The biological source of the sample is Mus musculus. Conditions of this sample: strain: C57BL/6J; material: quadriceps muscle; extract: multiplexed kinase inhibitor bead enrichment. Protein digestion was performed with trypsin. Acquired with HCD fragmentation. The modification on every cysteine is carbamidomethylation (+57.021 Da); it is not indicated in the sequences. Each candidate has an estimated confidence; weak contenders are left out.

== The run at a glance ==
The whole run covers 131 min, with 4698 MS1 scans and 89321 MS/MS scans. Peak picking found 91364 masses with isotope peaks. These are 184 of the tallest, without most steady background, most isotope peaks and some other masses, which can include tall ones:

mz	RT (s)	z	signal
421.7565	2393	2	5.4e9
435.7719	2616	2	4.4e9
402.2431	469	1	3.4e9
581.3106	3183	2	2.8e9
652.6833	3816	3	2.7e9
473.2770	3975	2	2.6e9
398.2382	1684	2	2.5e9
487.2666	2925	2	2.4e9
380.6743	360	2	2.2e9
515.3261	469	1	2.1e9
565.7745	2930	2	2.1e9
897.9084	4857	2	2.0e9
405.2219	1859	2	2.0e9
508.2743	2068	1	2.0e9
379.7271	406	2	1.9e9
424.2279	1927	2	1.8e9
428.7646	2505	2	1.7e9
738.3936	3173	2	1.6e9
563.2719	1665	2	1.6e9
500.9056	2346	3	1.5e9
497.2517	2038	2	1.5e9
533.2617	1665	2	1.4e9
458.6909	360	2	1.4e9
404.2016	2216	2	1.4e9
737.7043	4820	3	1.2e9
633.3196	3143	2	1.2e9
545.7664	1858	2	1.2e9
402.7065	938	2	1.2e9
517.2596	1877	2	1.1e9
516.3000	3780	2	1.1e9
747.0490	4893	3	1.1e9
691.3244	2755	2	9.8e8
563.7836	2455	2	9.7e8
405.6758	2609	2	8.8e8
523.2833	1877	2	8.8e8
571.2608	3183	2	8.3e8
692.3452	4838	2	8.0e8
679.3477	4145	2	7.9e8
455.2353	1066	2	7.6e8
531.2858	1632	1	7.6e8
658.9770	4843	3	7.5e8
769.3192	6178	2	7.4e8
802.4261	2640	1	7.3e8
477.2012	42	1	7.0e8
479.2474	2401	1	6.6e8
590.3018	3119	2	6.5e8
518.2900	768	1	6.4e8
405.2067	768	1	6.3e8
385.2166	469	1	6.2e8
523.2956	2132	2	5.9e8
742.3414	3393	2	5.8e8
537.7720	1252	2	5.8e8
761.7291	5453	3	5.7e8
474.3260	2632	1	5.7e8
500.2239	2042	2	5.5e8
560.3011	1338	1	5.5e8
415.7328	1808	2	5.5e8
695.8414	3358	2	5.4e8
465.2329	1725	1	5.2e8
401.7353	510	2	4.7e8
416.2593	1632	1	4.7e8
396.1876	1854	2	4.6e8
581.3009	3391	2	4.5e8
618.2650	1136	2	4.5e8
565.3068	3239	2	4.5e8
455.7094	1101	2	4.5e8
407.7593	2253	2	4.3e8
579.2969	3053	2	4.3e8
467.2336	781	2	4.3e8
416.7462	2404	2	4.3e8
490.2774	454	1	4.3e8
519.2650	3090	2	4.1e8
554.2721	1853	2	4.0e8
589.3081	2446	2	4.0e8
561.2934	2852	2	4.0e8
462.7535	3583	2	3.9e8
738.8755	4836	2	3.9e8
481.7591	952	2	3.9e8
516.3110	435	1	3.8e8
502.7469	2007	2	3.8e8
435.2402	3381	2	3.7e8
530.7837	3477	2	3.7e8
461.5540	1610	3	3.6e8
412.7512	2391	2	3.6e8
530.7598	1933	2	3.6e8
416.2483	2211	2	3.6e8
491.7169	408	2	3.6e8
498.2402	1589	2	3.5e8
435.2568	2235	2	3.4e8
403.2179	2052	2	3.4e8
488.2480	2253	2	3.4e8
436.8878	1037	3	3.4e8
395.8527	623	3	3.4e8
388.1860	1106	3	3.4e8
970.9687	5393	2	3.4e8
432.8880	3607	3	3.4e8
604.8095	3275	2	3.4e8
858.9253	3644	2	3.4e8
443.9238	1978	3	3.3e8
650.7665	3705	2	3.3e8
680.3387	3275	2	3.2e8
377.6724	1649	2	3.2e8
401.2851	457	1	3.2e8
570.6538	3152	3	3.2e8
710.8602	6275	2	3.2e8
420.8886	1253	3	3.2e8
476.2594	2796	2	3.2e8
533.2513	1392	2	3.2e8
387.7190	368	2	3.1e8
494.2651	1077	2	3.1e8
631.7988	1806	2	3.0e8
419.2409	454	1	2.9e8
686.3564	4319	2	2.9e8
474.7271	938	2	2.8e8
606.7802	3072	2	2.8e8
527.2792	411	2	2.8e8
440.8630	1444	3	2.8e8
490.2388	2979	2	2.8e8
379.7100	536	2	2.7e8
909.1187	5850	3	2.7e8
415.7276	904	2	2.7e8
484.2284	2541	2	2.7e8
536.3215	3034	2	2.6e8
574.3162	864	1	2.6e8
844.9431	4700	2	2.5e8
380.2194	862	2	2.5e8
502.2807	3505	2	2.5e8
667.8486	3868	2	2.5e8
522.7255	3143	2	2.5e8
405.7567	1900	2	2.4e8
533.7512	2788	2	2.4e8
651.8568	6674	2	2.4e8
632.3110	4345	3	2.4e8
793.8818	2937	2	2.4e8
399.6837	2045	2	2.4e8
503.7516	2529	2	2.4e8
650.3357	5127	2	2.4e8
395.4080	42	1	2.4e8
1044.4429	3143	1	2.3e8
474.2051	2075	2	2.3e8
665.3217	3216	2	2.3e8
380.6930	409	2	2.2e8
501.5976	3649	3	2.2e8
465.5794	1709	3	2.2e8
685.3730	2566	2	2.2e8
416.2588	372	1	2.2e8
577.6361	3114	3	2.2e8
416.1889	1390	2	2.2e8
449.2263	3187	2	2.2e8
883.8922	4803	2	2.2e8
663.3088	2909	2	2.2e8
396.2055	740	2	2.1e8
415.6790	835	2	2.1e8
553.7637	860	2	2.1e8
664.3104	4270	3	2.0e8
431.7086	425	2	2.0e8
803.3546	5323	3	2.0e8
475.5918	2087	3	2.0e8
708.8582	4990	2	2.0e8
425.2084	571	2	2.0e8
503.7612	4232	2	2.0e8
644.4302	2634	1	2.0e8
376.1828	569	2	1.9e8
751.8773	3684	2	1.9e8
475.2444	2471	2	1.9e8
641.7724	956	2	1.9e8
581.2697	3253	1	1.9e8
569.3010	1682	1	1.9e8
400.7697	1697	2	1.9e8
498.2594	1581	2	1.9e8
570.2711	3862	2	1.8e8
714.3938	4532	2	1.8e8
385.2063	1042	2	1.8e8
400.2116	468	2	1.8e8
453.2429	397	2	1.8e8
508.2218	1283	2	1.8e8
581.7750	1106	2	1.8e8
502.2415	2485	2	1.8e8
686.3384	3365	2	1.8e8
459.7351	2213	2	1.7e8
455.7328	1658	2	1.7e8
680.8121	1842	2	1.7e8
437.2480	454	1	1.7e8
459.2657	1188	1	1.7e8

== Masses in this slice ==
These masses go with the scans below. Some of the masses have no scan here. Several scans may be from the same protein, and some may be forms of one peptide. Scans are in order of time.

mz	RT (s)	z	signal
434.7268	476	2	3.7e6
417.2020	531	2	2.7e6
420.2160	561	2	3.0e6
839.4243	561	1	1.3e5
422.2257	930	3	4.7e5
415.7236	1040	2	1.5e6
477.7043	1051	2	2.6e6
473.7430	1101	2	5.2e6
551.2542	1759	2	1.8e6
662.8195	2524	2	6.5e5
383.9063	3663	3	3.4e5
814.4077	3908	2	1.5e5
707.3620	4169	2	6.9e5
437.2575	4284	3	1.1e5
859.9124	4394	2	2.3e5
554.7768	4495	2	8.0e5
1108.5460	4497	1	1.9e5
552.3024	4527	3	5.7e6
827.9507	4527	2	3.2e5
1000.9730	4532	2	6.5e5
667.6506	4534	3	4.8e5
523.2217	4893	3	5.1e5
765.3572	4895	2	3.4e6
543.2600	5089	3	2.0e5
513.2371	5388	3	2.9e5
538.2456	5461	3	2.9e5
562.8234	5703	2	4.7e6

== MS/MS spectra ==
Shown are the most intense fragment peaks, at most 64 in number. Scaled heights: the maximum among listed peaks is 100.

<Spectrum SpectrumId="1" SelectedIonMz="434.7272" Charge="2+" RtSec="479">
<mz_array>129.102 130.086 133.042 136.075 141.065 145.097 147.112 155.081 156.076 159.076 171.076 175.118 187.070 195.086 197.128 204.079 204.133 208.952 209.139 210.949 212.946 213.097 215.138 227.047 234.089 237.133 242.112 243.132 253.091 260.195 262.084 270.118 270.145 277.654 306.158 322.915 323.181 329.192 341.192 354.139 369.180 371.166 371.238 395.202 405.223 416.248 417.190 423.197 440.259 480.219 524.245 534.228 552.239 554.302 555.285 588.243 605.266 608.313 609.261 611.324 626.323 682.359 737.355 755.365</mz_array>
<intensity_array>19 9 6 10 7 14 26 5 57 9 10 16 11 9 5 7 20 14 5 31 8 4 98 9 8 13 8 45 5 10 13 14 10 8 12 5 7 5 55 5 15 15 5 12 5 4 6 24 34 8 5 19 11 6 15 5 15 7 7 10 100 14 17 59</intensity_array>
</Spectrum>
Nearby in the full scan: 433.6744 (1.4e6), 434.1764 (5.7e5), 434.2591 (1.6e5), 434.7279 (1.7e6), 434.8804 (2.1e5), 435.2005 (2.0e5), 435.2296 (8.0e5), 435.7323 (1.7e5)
Candidates:
  LEADVHGK [99%]
Protein: Titin (Ttn, A2ASS6)
Peaks accounted for: 129.102 is y1-H2O+ | 130.086 is y1-NH3+ | 147.112 is y1+ | 159.076 is int(AD-CO) | 187.070 is int(AD) | 195.086 is int(HG) | 204.133 is y2+ | 209.139 is int(VH-CO) | 215.138 is a2+ | 237.133 is int(VH) | 243.132 is b2+ | 323.181 is y3-H2O+ | 341.192 is y3+ | 369.180 is y7-H2O++ | 423.197 is int(ADVH) | 440.259 is y4+ | 555.285 is y5+ | 608.313 is y6-H2O+ | 626.323 is y6+ | 737.355 is y7-H2O+ | 755.365 is y7+

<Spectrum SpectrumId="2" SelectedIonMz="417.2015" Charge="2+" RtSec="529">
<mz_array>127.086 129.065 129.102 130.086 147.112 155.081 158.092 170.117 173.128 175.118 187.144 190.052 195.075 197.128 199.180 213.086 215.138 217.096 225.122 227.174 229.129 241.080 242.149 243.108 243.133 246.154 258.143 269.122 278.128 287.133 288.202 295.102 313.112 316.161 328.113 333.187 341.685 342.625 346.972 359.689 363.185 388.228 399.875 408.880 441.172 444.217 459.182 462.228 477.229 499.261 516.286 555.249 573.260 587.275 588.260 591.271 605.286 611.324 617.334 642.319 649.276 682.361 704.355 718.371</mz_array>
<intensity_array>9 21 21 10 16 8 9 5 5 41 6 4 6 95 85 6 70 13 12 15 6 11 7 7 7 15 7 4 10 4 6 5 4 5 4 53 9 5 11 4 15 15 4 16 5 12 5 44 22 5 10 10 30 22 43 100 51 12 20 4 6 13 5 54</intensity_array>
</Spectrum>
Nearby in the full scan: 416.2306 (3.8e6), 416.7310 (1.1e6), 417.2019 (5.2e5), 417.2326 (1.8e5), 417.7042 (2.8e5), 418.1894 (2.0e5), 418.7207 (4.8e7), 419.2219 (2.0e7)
Candidates:
  EIEESAR [99%]
Protein: Titin (Ttn, A2ASS6)
Peaks accounted for: 158.092 is y1-NH3+ | 175.118 is y1+ | 215.138 is a2+ | 225.122 is b2-H2O+ | 229.129 is y2-NH3+ | 243.133 is b2+ | 246.154 is y2+ | 287.133 is y5-H2O++ | 316.161 is y3-NH3+ | 333.187 is y3+ | 444.217 is y4-H2O+ | 462.228 is y4+ | 573.260 is y5-H2O+ | 591.271 is y5+ | 704.355 is y6+

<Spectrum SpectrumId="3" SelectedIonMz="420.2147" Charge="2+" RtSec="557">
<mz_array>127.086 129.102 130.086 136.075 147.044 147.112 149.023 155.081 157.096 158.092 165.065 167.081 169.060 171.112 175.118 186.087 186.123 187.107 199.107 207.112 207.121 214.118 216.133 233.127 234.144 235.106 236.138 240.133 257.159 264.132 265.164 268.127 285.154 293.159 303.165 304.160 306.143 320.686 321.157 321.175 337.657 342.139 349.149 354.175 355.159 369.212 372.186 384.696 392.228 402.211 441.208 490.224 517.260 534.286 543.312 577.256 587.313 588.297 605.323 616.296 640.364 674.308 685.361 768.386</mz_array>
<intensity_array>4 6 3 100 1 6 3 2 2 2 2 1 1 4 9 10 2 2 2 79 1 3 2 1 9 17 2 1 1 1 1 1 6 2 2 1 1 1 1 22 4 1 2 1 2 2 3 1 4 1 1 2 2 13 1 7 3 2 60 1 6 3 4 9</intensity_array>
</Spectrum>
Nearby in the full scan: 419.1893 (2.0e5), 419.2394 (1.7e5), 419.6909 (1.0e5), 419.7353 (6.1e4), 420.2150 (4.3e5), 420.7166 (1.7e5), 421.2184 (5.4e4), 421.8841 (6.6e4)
Candidates:
  AYANVSSK [99%]
Protein: Titin (Ttn, A2ASS6)
Peaks accounted for: 129.102 is y1-H2O+ | 130.086 is y1-NH3+ | 136.075 is imm Y | 147.112 is y1+ | 158.092 is int(AN-CO) | 186.087 is int(AN) | 186.123 is int(NV-CO) | 187.107 is int(VS) | 207.112 is a2+ | 214.118 is int(NV) | 216.133 is y2-H2O+ | 234.144 is y2+ | 235.106 is b2+ | 285.154 is int(ANV) | 303.165 is y6++ | 306.143 is b3+ | 321.175 is y3+ | 349.149 is int(YAN) | 372.186 is int(ANVS) | 384.696 is y7++ | 517.260 is y5-NH3+ | 534.286 is y5+ | 587.313 is y6-H2O+ | 588.297 is y6-NH3+ | 605.323 is y6+ | 768.386 is y7+

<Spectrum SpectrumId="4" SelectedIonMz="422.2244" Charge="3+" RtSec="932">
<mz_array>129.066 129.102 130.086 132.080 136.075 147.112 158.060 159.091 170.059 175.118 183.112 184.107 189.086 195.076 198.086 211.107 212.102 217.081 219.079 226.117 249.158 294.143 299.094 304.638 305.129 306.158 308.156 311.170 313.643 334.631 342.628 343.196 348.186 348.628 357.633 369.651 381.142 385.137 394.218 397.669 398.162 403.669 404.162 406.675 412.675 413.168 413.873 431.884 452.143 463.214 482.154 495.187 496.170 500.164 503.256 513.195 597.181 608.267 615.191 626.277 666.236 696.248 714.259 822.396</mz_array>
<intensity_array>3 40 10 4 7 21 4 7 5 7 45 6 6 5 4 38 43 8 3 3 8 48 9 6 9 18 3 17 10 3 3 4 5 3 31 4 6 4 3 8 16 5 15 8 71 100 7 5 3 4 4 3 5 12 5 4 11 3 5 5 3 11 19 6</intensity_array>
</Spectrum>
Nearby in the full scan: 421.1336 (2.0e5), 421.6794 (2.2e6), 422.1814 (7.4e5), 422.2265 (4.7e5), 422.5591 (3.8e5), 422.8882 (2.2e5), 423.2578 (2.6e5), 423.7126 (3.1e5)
Candidates:
  WKKPVYDGGSK [90%]
Protein: Titin (Ttn, A2ASS6)
Peaks accounted for: 129.102 is y1-H2O+ | 130.086 is y1-NH3+ | 136.075 is imm Y | 147.112 is y1+ | 159.091 is imm W | 304.638 is y6-H2O++ | 305.129 is y6-NH3++ | 313.643 is y6++ | 348.186 is y4+ | 463.214 is y5+ | 608.267 is y6-H2O+ | 626.277 is y6+ | 822.396 is y8+

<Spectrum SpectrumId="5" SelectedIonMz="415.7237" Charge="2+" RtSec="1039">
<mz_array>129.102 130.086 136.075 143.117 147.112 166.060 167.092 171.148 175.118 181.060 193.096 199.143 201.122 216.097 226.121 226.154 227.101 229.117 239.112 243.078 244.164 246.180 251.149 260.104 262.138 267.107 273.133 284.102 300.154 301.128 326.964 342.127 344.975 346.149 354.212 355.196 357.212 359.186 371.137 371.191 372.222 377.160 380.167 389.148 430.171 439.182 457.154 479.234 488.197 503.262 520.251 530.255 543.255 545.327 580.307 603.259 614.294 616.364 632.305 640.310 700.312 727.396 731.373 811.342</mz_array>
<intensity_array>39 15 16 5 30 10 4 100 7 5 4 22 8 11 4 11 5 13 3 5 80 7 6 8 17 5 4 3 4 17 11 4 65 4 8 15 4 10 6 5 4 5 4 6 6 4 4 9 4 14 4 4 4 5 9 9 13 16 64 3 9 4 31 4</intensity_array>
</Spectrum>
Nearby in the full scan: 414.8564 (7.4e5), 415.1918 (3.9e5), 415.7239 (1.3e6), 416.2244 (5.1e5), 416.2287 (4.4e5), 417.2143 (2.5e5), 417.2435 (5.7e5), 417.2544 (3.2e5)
Candidates:
  VVEMQPK [99%]
Protein: Titin (Ttn, A2ASS6)
Peaks accounted for: 129.102 is y1-H2O+ | 130.086 is y1-NH3+ | 147.112 is y1+ | 171.148 is a2+ | 199.143 is b2+ | 201.122 is int(VE-CO) | 226.154 is y2-H2O+ | 229.117 is int(VE) | 244.164 is y2+ | 260.104 is int(MQ) | 354.212 is y3-H2O+ | 355.196 is y3-NH3+ | 371.137 is int(EMQ-H2O) | 372.222 is y3+ | 389.148 is int(EMQ) | 503.262 is y4+ | 614.294 is y5-H2O+ | 632.305 is y5+ | 731.373 is y6+

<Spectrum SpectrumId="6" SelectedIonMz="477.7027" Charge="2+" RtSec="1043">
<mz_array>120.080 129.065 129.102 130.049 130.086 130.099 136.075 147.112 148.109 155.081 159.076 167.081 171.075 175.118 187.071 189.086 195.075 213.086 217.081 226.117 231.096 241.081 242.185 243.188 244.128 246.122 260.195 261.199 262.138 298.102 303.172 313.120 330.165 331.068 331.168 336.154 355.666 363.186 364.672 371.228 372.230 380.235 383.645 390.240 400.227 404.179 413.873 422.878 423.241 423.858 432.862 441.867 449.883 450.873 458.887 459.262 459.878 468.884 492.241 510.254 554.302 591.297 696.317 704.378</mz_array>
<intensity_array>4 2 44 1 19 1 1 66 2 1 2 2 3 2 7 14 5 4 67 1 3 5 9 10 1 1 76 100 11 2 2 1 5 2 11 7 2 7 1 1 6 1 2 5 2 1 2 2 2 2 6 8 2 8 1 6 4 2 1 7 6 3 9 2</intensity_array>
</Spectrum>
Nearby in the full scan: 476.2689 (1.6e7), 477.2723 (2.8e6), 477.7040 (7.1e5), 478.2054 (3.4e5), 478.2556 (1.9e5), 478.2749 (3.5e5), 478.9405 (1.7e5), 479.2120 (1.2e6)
Candidates:
  EEGEFTDK [99%]
Protein: Titin (Ttn, A2ASS6)
Peaks accounted for: 120.080 is imm F | 129.102 is y1-H2O+ | 130.086 is y1-NH3+ | 147.112 is y1+ | 231.096 is a2+ | 241.081 is b2-H2O+ | 244.128 is y2-H2O+ | 262.138 is y2+ | 298.102 is b3-H2O+ | 363.186 is y3+ | 404.179 is y7-H2O++ | 492.241 is y4-H2O+ | 510.254 is y4+ | 696.317 is y6+

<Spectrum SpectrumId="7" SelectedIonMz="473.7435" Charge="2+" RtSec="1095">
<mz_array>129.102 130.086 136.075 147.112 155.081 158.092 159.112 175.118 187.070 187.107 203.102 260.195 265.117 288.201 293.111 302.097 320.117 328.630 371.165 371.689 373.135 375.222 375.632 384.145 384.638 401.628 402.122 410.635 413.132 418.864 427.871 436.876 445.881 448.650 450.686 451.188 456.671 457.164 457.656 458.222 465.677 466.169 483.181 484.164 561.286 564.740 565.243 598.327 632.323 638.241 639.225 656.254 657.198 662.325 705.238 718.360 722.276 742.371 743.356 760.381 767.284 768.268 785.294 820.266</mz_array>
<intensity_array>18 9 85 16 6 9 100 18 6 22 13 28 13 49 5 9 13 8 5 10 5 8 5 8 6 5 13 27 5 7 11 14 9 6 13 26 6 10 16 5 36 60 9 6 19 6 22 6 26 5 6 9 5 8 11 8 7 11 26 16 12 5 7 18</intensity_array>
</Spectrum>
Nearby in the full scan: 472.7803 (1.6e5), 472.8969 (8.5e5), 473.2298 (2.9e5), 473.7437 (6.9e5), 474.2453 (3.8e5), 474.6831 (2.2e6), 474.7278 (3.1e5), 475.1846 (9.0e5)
Candidates:
  SVQAGEDLK [99%]
Protein: Titin (Ttn, A2ASS6)
Peaks accounted for: 129.102 is y1-H2O+ | 130.086 is y1-NH3+ | 147.112 is y1+ | 159.112 is a2+ | 187.107 is b2+ | 260.195 is y2+ | 302.097 is int(GED) | 371.689 is y7-H2O++ | 373.135 is int(AGED) | 375.222 is y3+ | 561.286 is y5+ | 632.323 is y6+ | 742.371 is y7-H2O+ | 743.356 is y7-NH3+ | 760.381 is y7+

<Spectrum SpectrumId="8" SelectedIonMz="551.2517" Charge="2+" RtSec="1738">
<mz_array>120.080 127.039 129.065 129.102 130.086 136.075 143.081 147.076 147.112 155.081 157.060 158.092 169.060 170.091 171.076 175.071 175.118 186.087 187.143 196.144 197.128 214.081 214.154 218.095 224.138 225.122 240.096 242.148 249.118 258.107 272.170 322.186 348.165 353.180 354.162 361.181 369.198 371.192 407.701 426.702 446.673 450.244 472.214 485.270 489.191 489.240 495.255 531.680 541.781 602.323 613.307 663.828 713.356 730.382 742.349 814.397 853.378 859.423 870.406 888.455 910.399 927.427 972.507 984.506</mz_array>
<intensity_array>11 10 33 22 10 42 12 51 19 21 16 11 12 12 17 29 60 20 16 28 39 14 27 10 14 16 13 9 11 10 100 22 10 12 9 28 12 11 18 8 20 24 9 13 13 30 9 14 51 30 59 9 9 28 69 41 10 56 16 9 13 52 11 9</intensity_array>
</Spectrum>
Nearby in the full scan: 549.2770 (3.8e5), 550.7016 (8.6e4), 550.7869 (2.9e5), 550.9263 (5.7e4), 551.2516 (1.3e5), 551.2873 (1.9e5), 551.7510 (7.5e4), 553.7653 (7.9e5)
Candidates:
  SSGQEYQFR [99%]
Protein: Titin (Ttn, A2ASS6)
Peaks accounted for: 120.080 is imm F | 136.075 is imm Y | 147.076 is a2+ | 157.060 is b2-H2O+ | 158.092 is y1-NH3+ | 175.071 is b2+ | 175.118 is y1+ | 214.081 is b3-H2O+ | 322.186 is y2+ | 426.702 is y6-H2O++ | 450.244 is y3+ | 489.191 is b5+ | 613.307 is y4+ | 742.349 is y5+ | 853.378 is y6-NH3+ | 870.406 is y6+ | 910.399 is y7-NH3+ | 927.427 is y7+

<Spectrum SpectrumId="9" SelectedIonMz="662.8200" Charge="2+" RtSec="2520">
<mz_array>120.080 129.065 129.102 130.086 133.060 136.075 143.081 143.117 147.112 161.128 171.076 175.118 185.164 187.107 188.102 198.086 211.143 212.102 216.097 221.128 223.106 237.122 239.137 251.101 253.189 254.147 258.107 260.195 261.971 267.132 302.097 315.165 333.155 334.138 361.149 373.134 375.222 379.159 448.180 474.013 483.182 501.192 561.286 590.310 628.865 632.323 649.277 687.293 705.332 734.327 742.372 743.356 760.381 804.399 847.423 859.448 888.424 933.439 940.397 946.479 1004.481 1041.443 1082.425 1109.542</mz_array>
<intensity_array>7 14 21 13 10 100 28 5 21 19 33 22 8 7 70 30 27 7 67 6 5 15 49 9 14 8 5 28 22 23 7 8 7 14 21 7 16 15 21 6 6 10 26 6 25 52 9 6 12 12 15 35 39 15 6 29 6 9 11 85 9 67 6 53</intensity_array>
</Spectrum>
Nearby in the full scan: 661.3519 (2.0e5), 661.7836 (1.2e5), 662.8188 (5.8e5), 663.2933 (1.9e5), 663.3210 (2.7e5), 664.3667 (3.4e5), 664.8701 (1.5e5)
Compared with scan 7, this peptide measures about 378.15 Da heavier. The peaks in common include that scan's y1+, y2+, y3+, y5+, y6+ and y7+.
Candidates:
  NTYSVQAGEDLK [99%]
Protein: Titin (Ttn, A2ASS6)
Peaks accounted for: 129.065 is int(AG) | 129.102 is y1-H2O+ | 130.086 is y1-NH3+ | 136.075 is imm Y | 147.112 is y1+ | 187.107 is int(SV) | 188.102 is a2+ | 198.086 is b2-H2O+ | 216.097 is b2+ | 223.106 is int(YS-CO) | 251.101 is int(YS) | 258.107 is int(AGE) | 260.195 is y2+ | 302.097 is int(GED) | 315.165 is int(SVQ) | 361.149 is b3-H2O+ | 373.134 is int(AGED) | 375.222 is y3+ | 379.159 is b3+ | 448.180 is b4-H2O+ | 561.286 is y5+ | 632.323 is y6+ | 742.372 is y7-H2O+ | 743.356 is y7-NH3+ | 760.381 is y7+ | 859.448 is y8+ | 946.479 is y9+ | 1109.542 is y10+

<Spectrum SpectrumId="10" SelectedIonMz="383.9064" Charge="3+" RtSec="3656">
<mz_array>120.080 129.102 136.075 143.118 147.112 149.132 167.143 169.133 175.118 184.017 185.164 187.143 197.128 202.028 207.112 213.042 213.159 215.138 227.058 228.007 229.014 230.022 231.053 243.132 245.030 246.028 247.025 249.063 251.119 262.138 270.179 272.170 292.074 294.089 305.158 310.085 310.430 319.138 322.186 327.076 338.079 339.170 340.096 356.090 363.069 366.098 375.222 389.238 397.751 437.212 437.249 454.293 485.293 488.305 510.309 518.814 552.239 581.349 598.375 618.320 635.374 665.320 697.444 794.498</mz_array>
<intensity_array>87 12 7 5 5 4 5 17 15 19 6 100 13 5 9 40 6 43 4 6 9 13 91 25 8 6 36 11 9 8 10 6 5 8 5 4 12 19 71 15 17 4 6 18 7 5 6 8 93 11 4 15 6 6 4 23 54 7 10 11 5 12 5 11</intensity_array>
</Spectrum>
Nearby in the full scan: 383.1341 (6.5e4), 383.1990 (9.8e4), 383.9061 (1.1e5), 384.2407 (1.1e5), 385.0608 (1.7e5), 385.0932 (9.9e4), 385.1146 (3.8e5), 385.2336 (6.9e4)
Candidates:
  IEIPVIGRPR [99%]
Protein: Titin (Ttn, A2ASS6)
Peaks accounted for: 175.118 is y1+ | 215.138 is a2+ | 243.132 is b2+ | 270.179 is int(VIG) | 272.170 is y2+ | 389.238 is y7-NH3++ | 397.751 is y7++ | 454.293 is y8++ | 485.293 is y4+ | 488.305 is b9++ | 518.814 is y9++ | 581.349 is y5-NH3+ | 598.375 is y5+ | 697.444 is y6+ | 794.498 is y7+

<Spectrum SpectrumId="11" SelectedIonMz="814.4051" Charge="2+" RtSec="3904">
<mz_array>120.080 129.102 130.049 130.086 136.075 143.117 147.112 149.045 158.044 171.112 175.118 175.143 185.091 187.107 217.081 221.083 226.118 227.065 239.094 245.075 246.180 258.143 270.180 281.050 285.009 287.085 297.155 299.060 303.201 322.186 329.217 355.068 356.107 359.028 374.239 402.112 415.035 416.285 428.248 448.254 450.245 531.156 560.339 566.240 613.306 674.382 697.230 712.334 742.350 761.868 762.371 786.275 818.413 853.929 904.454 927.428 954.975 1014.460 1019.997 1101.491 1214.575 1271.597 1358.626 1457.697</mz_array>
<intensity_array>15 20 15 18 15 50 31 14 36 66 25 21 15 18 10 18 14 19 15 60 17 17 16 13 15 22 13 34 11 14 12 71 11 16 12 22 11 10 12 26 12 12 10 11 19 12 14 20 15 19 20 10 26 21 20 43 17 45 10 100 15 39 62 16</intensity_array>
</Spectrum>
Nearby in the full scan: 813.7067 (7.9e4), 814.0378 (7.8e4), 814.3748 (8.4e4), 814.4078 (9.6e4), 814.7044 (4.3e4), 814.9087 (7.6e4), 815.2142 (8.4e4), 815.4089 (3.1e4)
Against scan 8, the neutral mass is about 526.31 Da heavier. Shared peaks include that scan's y1+, y2+, y3+, y4+, y5+ and y7+.
Candidates:
  AVVSGLSSGQEYQFR [99%]
Protein: Titin (Ttn, A2ASS6)
Peaks accounted for: 120.080 is imm F | 136.075 is imm Y | 143.117 is a2+ | 171.112 is b2+ | 175.118 is y1+ | 258.143 is int(SGL) | 270.180 is b3+ | 322.186 is y2+ | 450.245 is y3+ | 613.306 is y4+ | 742.350 is y5+ | 927.428 is y7+ | 1014.460 is y8+ | 1101.491 is y9+ | 1214.575 is y10+ | 1271.597 is y11+ | 1358.626 is y12+ | 1457.697 is y13+

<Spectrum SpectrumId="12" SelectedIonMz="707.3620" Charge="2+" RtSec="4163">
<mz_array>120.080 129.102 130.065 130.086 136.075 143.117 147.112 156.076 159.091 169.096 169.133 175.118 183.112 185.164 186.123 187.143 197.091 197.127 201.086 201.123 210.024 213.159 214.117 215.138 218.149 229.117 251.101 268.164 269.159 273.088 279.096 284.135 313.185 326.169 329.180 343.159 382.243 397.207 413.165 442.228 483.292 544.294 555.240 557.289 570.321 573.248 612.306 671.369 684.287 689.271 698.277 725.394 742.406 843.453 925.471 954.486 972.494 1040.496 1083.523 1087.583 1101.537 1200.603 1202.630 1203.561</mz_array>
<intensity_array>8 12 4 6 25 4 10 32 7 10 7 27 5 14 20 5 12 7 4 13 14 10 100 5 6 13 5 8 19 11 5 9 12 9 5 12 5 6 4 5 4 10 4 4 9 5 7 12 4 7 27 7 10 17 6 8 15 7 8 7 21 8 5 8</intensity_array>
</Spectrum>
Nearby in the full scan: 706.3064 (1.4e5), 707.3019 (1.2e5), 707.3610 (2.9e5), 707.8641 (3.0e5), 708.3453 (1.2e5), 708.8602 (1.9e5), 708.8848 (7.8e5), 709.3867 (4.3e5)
Candidates:
  VNVEETATSTILH [99%]
Protein: Titin (Ttn, A2ASS6)
Peaks accounted for: 156.076 is y1+ | 186.123 is a2+ | 187.143 is int(TI-CO) | 197.091 is b2-NH3+ | 197.127 is int(TI-H2O) | 201.123 is int(VE-CO) | 214.117 is b2+ | 215.138 is int(TI) | 229.117 is int(VE) | 269.159 is y2+ | 313.185 is b3+ | 343.159 is int(NVE) | 382.243 is y3+ | 442.228 is b4+ | 483.292 is y4+ | 570.321 is y5+ | 671.369 is y6+ | 742.406 is y7+ | 843.453 is y8+ | 954.486 is y9-H2O+ | 972.494 is y9+ | 1083.523 is y10-H2O+ | 1101.537 is y10+ | 1200.603 is y11+

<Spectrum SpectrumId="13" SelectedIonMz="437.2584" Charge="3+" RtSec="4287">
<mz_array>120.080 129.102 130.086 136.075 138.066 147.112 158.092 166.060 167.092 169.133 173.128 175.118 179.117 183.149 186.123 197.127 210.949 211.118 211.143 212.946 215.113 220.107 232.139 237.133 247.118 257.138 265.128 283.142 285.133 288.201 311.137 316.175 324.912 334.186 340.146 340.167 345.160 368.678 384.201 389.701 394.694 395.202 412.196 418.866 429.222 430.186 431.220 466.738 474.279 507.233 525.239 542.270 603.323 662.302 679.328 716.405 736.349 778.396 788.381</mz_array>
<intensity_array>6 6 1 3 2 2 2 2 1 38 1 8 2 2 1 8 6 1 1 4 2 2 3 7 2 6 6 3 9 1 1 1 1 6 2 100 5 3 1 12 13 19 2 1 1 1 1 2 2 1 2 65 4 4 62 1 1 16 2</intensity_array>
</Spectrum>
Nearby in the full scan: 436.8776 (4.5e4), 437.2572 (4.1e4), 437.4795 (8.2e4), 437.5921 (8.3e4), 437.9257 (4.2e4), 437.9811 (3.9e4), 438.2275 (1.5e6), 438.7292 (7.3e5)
Candidates:
  GKPLPTIEWLR [70%]
Protein: Titin (Ttn, A2ASS6), if the peptide is right
Peaks accounted for: 158.092 is y1-NH3+ | 175.118 is y1+ | 186.123 is b2+ | 288.201 is y2+ | 474.279 is y3+ | 603.323 is y4+ | 716.405 is y5+

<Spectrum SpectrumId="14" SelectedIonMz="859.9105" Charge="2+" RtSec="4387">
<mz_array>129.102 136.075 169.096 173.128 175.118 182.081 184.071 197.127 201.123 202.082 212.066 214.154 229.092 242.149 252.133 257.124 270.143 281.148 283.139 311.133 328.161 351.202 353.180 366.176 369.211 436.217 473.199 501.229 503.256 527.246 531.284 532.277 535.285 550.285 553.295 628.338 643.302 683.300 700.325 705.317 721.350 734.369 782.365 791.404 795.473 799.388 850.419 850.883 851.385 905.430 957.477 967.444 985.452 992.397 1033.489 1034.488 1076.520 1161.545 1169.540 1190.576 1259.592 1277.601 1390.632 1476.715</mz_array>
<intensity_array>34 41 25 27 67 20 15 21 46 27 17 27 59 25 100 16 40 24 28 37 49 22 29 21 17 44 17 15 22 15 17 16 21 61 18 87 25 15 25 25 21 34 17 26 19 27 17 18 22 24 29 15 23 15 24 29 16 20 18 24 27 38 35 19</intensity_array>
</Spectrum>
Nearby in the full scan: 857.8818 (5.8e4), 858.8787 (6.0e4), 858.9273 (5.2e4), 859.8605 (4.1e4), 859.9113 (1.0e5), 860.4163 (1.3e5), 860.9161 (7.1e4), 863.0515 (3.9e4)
Candidates:
  VSAENAAGVGEPSPATVY [90%]
Protein: Titin (Ttn, A2ASS6)
Peaks accounted for: 136.075 is imm Y | 169.096 is b2-H2O+ | 182.081 is y1+ | 252.133 is int(PAT-H2O) | 257.124 is int(NAA) | 270.143 is int(PAT) | 281.148 is y2+ | 353.180 is int(PSPA) | 369.211 is int(PATV) | 501.229 is b5+ | 532.277 is y5-H2O+ | 550.285 is y5+ | 553.295 is int(PSPATV) | 643.302 is b7+ | 683.300 is b8-NH3+ | 700.325 is b8+ | 734.369 is y7+ | 782.365 is b9-NH3+ | 799.388 is b9+ | 967.444 is b11-H2O+ | 985.452 is b11+ | 1076.520 is y11+ | 1169.540 is b13+

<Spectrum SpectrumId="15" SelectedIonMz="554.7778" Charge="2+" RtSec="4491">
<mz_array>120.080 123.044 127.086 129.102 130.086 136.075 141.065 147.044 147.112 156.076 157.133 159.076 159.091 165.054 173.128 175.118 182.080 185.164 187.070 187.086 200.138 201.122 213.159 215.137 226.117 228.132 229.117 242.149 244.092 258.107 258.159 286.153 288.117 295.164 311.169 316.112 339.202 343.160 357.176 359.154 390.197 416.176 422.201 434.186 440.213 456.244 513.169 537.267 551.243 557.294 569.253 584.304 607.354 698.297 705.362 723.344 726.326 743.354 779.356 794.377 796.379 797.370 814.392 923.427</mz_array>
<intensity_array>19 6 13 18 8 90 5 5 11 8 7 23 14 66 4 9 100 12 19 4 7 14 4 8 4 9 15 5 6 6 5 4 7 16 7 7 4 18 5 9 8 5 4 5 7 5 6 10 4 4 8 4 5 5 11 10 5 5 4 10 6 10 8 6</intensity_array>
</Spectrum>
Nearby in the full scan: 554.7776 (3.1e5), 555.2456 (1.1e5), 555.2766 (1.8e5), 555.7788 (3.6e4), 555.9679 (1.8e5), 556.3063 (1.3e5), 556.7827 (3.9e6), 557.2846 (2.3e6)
Candidates:
  VENLTEGAIY [99%]
Protein: Titin (Ttn, A2ASS6)
Peaks accounted for: 136.075 is imm Y | 182.080 is y1+ | 201.122 is a2+ | 229.117 is b2+ | 242.149 is int(GAI) | 258.107 is int(EGA) | 288.117 is int(TEG) | 295.164 is y2+ | 343.160 is b3+ | 357.176 is int(ENL) | 359.154 is int(TEGA) | 456.244 is b4+ | 557.294 is b5+ | 726.326 is b7-NH3+ | 743.354 is b7+ | 796.379 is b8-H2O+ | 797.370 is b8-NH3+ | 814.392 is b8+

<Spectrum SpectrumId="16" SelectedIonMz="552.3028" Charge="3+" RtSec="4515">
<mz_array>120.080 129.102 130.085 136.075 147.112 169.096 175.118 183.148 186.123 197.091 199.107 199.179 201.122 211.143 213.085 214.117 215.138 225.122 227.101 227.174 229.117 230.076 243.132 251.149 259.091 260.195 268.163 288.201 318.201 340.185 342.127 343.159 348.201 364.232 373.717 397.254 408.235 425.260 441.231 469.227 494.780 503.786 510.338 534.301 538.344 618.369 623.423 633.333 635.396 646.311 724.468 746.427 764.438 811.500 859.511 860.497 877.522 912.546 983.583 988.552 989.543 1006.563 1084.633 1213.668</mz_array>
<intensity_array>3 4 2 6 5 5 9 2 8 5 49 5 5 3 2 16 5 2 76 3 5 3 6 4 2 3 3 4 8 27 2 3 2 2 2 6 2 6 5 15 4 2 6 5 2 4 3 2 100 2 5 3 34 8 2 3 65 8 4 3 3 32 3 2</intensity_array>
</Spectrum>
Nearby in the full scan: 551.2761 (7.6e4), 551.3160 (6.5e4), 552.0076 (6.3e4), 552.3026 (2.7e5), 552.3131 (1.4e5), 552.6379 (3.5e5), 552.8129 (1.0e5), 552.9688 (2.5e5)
Relative to scan 12, the neutral mass is about 241.18 Da heavier. Recurring here: that scan's b2+. Shifted by that mass: scan 12's y1+ to 397.254 (y3+ here), y2+ to 510.338 (y4+ here), y3+ to 623.423 (y5+ here), y4+ to 724.468 (y6+ here), y5+ to 811.500 (y7+ here).
Candidates:
  VNVEETATSTILHIK [90%]
Protein: Titin (Ttn, A2ASS6)
Peaks accounted for: 129.102 is y1-H2O+ | 130.085 is y1-NH3+ | 147.112 is y1+ | 186.123 is a2+ | 197.091 is b2-NH3+ | 214.117 is b2+ | 260.195 is y2+ | 397.254 is y3+ | 510.338 is y4+ | 534.301 is y10-NH3++ | 623.423 is y5+ | 724.468 is y6+ | 811.500 is y7+ | 912.546 is y8+ | 983.583 is y9+ | 1084.633 is y10+ | 1213.668 is y11+

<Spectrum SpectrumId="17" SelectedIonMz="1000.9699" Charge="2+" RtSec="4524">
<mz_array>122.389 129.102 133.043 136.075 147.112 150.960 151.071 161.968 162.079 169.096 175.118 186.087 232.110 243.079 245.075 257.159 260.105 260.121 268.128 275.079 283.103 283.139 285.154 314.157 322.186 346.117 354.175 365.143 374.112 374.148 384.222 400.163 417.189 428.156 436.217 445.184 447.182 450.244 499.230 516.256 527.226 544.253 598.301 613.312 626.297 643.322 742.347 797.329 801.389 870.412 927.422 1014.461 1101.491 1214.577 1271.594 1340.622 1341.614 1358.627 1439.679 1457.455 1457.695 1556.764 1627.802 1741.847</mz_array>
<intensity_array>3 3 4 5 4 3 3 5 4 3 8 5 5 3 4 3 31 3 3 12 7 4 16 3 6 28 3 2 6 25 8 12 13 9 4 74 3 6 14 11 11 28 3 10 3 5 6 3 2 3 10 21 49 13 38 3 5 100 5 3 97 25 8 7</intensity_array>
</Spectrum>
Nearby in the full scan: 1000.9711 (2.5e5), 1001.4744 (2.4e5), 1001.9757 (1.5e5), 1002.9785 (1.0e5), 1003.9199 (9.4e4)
Against scan 11, the neutral mass is about 373.13 Da heavier. Recurring here: scan 11's y5+, y7+, y8+, y9+, y10+, y11+, y12+ and y13+. Shifted by that mass: that scan's b2+ to 544.253 (b5+ here), b3+ to 643.322 (b6+ here).
Candidates:
  VCNAVVSGLSSGQEYQFR [99%]
Protein: Titin (Ttn, A2ASS6)
Peaks accounted for: 133.043 is imm C(cam) | 136.075 is imm Y | 175.118 is y1+ | 186.087 is int(NA) | 232.110 is a2+ | 260.105 is b2+ | 275.079 is int(CN) | 285.154 is int(NAV) | 322.186 is y2+ | 346.117 is int(CNA) | 374.148 is b3+ | 384.222 is int(NAVV) | 417.189 is a4+ | 428.156 is b4-NH3+ | 445.184 is b4+ | 450.244 is y3+ | 516.256 is a5+ | 527.226 is b5-NH3+ | 544.253 is b5+ | 613.312 is y4+ | 626.297 is b6-NH3+ | 643.322 is b6+ | 742.347 is y5+ | 870.412 is y6+ | 927.422 is y7+ | 1014.461 is y8+ | 1101.491 is y9+ | 1214.577 is y10+ | 1271.594 is y11+ | 1340.622 is y12-H2O+ | 1341.614 is y12-NH3+ | 1358.627 is y12+ | 1439.679 is y13-H2O+ | 1457.695 is y13+ | 1556.764 is y14+ | 1627.802 is y15+ | 1741.847 is y16+

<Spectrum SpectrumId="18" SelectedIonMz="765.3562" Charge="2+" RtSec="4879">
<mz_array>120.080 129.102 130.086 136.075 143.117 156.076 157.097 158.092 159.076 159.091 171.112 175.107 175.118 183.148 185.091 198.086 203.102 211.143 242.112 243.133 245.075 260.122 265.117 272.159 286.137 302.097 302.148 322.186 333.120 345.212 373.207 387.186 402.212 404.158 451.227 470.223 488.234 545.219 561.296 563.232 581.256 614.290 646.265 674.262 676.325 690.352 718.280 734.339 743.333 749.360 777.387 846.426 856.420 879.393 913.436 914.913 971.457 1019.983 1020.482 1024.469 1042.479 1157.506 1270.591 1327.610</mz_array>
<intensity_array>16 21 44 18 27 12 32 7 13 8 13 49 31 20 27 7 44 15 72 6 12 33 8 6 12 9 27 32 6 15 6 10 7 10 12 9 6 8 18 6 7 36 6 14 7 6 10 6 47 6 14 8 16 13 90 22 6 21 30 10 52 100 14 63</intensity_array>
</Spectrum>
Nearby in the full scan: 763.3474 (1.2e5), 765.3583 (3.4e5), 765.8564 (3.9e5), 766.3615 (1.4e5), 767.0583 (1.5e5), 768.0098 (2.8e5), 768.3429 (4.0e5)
Candidates:
  TTGLDEGLEYEFR [99%]
Protein: Titin (Ttn, A2ASS6)
Peaks accounted for: 120.080 is imm F | 136.075 is imm Y | 143.117 is int(GL-CO) | 158.092 is y1-NH3+ | 159.076 is int(TG) | 171.112 is int(GL) | 175.107 is a2+ | 175.118 is y1+ | 185.091 is b2-H2O+ | 203.102 is b2+ | 242.112 is b3-H2O+ | 243.133 is int(LE) | 245.075 is int(DE) | 260.122 is b3+ | 272.159 is int(TGL) | 286.137 is int(GLD) | 302.097 is int(DEG) | 322.186 is y2+ | 345.212 is a4+ | 373.207 is b4+ | 387.186 is int(TGLD) | 451.227 is y3+ | 470.223 is b5-H2O+ | 488.234 is b5+ | 614.290 is y4+ | 743.333 is y5+ | 856.420 is y6+ | 913.436 is y7+ | 1024.469 is y8-H2O+ | 1042.479 is y8+ | 1157.506 is y9+ | 1270.591 is y10+ | 1327.610 is y11+

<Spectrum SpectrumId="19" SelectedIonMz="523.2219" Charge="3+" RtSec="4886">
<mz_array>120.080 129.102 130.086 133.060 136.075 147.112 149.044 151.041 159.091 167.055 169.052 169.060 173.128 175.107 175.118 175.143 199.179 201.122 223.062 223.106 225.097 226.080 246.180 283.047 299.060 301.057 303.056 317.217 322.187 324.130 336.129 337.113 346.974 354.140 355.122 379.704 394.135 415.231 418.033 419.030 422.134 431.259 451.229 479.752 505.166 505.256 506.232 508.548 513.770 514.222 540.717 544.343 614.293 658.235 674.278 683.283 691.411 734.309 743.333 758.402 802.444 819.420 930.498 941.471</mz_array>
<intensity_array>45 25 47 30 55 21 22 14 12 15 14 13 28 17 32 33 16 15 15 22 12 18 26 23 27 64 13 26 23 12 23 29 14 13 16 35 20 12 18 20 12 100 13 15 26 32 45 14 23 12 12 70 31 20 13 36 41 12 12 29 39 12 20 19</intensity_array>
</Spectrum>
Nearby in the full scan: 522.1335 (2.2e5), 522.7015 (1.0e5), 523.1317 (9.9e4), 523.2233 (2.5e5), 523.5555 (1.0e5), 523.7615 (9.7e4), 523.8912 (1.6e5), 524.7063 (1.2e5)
Compared with scan 18, this peptide measures about 37.95 Da heavier. Shared peaks include scan 18's y1+, y2+, y3+, y4+ and y5+.
Candidates:
  TTGLDEGLEYEFR with a calcium ion in place of two protons (+37.947 Da); the site is not settled [75%]
Protein: Titin (Ttn, A2ASS6), if the peptide is right
Peaks accounted for: 120.080 is imm F | 136.075 is imm Y | 175.107 is a2+ | 175.118 is y1+ | 322.187 is y2+ | 451.229 is y3+ | 540.717 is y8++ | 614.293 is y4+ | 674.278 is y11-H2O++ | 683.283 is y11++ | 743.333 is y5+

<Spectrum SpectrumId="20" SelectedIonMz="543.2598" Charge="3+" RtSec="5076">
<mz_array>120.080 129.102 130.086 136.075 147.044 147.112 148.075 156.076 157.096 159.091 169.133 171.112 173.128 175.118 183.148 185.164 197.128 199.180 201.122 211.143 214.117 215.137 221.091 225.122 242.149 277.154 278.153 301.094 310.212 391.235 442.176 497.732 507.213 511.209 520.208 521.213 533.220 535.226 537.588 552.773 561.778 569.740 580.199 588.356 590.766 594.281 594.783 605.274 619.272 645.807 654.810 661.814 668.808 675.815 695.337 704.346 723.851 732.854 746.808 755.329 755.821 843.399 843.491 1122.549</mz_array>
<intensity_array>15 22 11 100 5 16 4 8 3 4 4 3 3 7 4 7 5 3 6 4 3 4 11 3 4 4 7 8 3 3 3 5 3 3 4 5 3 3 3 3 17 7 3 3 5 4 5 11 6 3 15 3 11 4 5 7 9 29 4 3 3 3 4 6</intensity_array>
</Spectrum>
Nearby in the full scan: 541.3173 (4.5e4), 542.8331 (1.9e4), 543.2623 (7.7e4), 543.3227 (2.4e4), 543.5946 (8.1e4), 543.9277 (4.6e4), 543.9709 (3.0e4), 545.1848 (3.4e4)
Candidates:
  YGVGEPLESAPVLMK with a calcium ion in place of two protons (+37.947 Da) (unlocalised) [90%]
Protein: Titin (Ttn, A2ASS6)
Peaks accounted for: 129.102 is y1-H2O+ | 130.086 is y1-NH3+ | 136.075 is imm Y | 147.112 is y1+ | 157.096 is int(GV) | 169.133 is int(PV-CO) | 183.148 is int(PL-CO) | 197.128 is int(PV) | 211.143 is int(PL) | 214.117 is int(GVG) | 221.091 is b2+ | 278.153 is y2+ | 310.212 is int(PVL) | 391.235 is y3+ | 537.588 is prec-NH3+++ | 552.773 is y10-H2O++ | 561.778 is y10++ | 645.807 is y12-H2O++ | 654.810 is y12++ | 695.337 is y13-H2O++ | 704.346 is y13++ | 723.851 is y14-H2O++ | 732.854 is y14++ | 1122.549 is y10+

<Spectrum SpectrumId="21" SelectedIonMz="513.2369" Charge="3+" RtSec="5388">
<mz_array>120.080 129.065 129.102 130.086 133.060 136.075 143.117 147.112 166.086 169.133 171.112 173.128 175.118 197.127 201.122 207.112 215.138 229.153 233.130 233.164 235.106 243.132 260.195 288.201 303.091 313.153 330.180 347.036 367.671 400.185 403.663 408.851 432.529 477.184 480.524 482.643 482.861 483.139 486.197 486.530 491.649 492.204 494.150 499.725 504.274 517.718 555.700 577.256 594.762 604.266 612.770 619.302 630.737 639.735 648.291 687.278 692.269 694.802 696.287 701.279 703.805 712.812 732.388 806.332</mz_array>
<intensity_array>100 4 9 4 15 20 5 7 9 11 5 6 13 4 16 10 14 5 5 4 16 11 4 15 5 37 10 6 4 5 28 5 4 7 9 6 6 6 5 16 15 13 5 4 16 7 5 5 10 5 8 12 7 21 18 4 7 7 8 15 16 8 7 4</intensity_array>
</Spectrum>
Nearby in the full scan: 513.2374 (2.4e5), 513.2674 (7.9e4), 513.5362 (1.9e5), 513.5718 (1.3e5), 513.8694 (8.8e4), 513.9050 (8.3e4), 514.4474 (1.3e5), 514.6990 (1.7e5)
Candidates:
  LEAPELDLDSELR + a calcium ion in place of two protons (+37.947 Da) (site open) [90%]
Protein: Titin (Ttn, A2ASS6)
Peaks accounted for: 175.118 is y1+ | 215.138 is a2+ | 243.132 is b2+ | 288.201 is y2+ | 408.851 is y10+++ | 432.529 is y11+++ | 499.725 is y8++ | 504.274 is y4+ | 604.266 is y10-NH3++ | 612.770 is y10++ | 619.302 is y5+ | 648.291 is y11++ | 703.805 is y12-H2O++ | 712.812 is y12++ | 732.388 is y6+ | 806.332 is b7+

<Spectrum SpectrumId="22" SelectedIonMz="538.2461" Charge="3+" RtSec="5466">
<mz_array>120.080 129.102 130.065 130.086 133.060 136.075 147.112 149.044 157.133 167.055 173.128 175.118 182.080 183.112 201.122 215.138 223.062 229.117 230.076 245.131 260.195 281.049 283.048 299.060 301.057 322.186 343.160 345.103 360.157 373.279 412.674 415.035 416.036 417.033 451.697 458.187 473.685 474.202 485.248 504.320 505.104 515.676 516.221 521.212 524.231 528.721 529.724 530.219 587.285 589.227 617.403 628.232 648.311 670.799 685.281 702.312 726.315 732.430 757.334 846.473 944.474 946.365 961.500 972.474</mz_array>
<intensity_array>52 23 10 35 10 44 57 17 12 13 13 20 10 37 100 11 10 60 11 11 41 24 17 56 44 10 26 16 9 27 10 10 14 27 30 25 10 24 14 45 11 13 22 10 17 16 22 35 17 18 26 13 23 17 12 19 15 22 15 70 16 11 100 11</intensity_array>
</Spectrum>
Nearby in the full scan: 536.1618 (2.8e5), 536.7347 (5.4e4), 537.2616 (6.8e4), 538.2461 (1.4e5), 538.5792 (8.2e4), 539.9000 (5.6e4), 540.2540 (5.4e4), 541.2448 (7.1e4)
Candidates:
  VENLTEGAIYYFR and a calcium ion in place of two protons (+37.947 Da), position not fixed by the fragments [75%]
Protein: Titin (Ttn, A2ASS6), if the peptide is right
Peaks accounted for: 120.080 is imm F | 136.075 is imm Y | 175.118 is y1+ | 201.122 is a2+ | 229.117 is b2+ | 322.186 is y2+ | 343.160 is b3+ | 474.202 is int(YYF) | 485.248 is y3+ | 528.721 is y8++ | 587.285 is int(IYYF) | 648.311 is y4+ | 757.334 is y12++

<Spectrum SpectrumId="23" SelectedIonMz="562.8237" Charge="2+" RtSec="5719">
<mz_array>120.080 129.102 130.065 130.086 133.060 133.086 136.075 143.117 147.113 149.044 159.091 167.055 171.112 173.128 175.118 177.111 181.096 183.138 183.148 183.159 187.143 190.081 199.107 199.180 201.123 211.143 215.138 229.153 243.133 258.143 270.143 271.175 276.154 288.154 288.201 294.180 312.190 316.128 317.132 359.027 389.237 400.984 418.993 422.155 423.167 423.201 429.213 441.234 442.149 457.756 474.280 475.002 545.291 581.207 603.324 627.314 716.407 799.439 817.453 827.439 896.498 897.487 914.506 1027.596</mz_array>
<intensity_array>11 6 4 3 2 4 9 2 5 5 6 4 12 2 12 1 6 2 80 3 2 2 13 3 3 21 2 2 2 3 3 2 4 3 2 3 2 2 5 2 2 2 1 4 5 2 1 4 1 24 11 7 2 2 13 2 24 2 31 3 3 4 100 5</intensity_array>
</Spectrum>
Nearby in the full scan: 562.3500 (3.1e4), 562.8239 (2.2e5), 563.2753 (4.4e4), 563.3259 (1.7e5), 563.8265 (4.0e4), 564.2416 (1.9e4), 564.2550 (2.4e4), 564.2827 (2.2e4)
Candidates:
  PLPTIEWLR [99%]
Protein: Titin (Ttn, A2ASS6)
Peaks accounted for: 159.091 is imm W | 171.112 is int(PT-CO) | 175.118 is y1+ | 181.096 is int(PT-H2O) | 183.148 is a2+ | 187.143 is int(TI-CO) | 199.107 is int(PT) | 211.143 is b2+ | 215.138 is int(TI) | 243.133 is int(IE) | 271.175 is y2-NH3+ | 288.201 is y2+ | 294.180 is int(LPT-H2O) | 312.190 is int(LPT) | 316.128 is int(EW) | 429.213 is int(IEW) | 441.234 is int(PTIE) | 457.756 is y7++ | 474.280 is y3+ | 603.324 is y4+ | 627.314 is int(PTIEW) | 716.407 is y5+ | 799.439 is y6-H2O+ | 817.453 is y6+ | 896.498 is y7-H2O+ | 897.487 is y7-NH3+ | 914.506 is y7+ | 1027.596 is y8+

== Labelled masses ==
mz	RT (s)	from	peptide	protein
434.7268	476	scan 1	LEADVHGK	Ttn
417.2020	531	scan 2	EIEESAR	Ttn
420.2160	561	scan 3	AYANVSSK	Ttn
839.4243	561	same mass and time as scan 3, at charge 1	AYANVSSK	Ttn
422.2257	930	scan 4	WKKPVYDGGSK	Ttn
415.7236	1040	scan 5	VVEMQPK	Ttn
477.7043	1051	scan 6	EEGEFTDK	Ttn
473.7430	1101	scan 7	SVQAGEDLK	Ttn
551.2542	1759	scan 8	SSGQEYQFR	Ttn
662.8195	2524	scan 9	NTYSVQAGEDLK	Ttn
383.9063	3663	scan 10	IEIPVIGRPR	Ttn
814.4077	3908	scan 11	AVVSGLSSGQEYQFR	Ttn
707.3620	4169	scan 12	VNVEETATSTILH	Ttn
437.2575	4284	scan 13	GKPLPTIEWLR (uncertain)	Ttn, if the peptide is right
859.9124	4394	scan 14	VSAENAAGVGEPSPATVY	Ttn
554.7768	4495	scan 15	VENLTEGAIY	Ttn
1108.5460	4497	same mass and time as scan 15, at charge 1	VENLTEGAIY	Ttn
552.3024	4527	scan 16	VNVEETATSTILHIK	Ttn
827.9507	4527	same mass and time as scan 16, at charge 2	VNVEETATSTILHIK	Ttn
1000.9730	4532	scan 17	VCNAVVSGLSSGQEYQFR	Ttn
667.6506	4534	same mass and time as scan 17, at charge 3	VCNAVVSGLSSGQEYQFR	Ttn
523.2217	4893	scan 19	TTGLDEGLEYEFR plus a calcium ion in place of two protons (+37.947 Da), site not determined (uncertain)	Ttn, if the peptide is right
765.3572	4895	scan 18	TTGLDEGLEYEFR	Ttn
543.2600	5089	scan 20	YGVGEPLESAPVLMK, carrying a calcium ion in place of two protons (+37.947 Da) at an undetermined site	Ttn
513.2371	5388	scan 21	LEAPELDLDSELR with a calcium ion in place of two protons (+37.947 Da) (unlocalised)	Ttn
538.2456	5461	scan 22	VENLTEGAIYYFR, carrying a calcium ion in place of two protons (+37.947 Da) at an undetermined site (uncertain)	Ttn, if the peptide is right
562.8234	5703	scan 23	PLPTIEWLR	Ttn

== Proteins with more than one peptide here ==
- Scans 1, 2, 3, 4, 5, 6, 7, 8, 9, 10, 11, 12, 14, 15, 16, 17, 18, 20, 21 and 23: 20 peptides of Titin (Ttn, A2ASS6). These scans cover residues 25434-25450, 25454-25460, 25588-25602, 25682-25699, 25808-25820, 25850-25857, 25950-25957, 25965-25974, 26037-26043, 26056-26073, 26108-26129, 26147-26161, 26355-26367 and 26412-26422 of its 35213 residues. Scans 13, 19 and 22 may belong here too.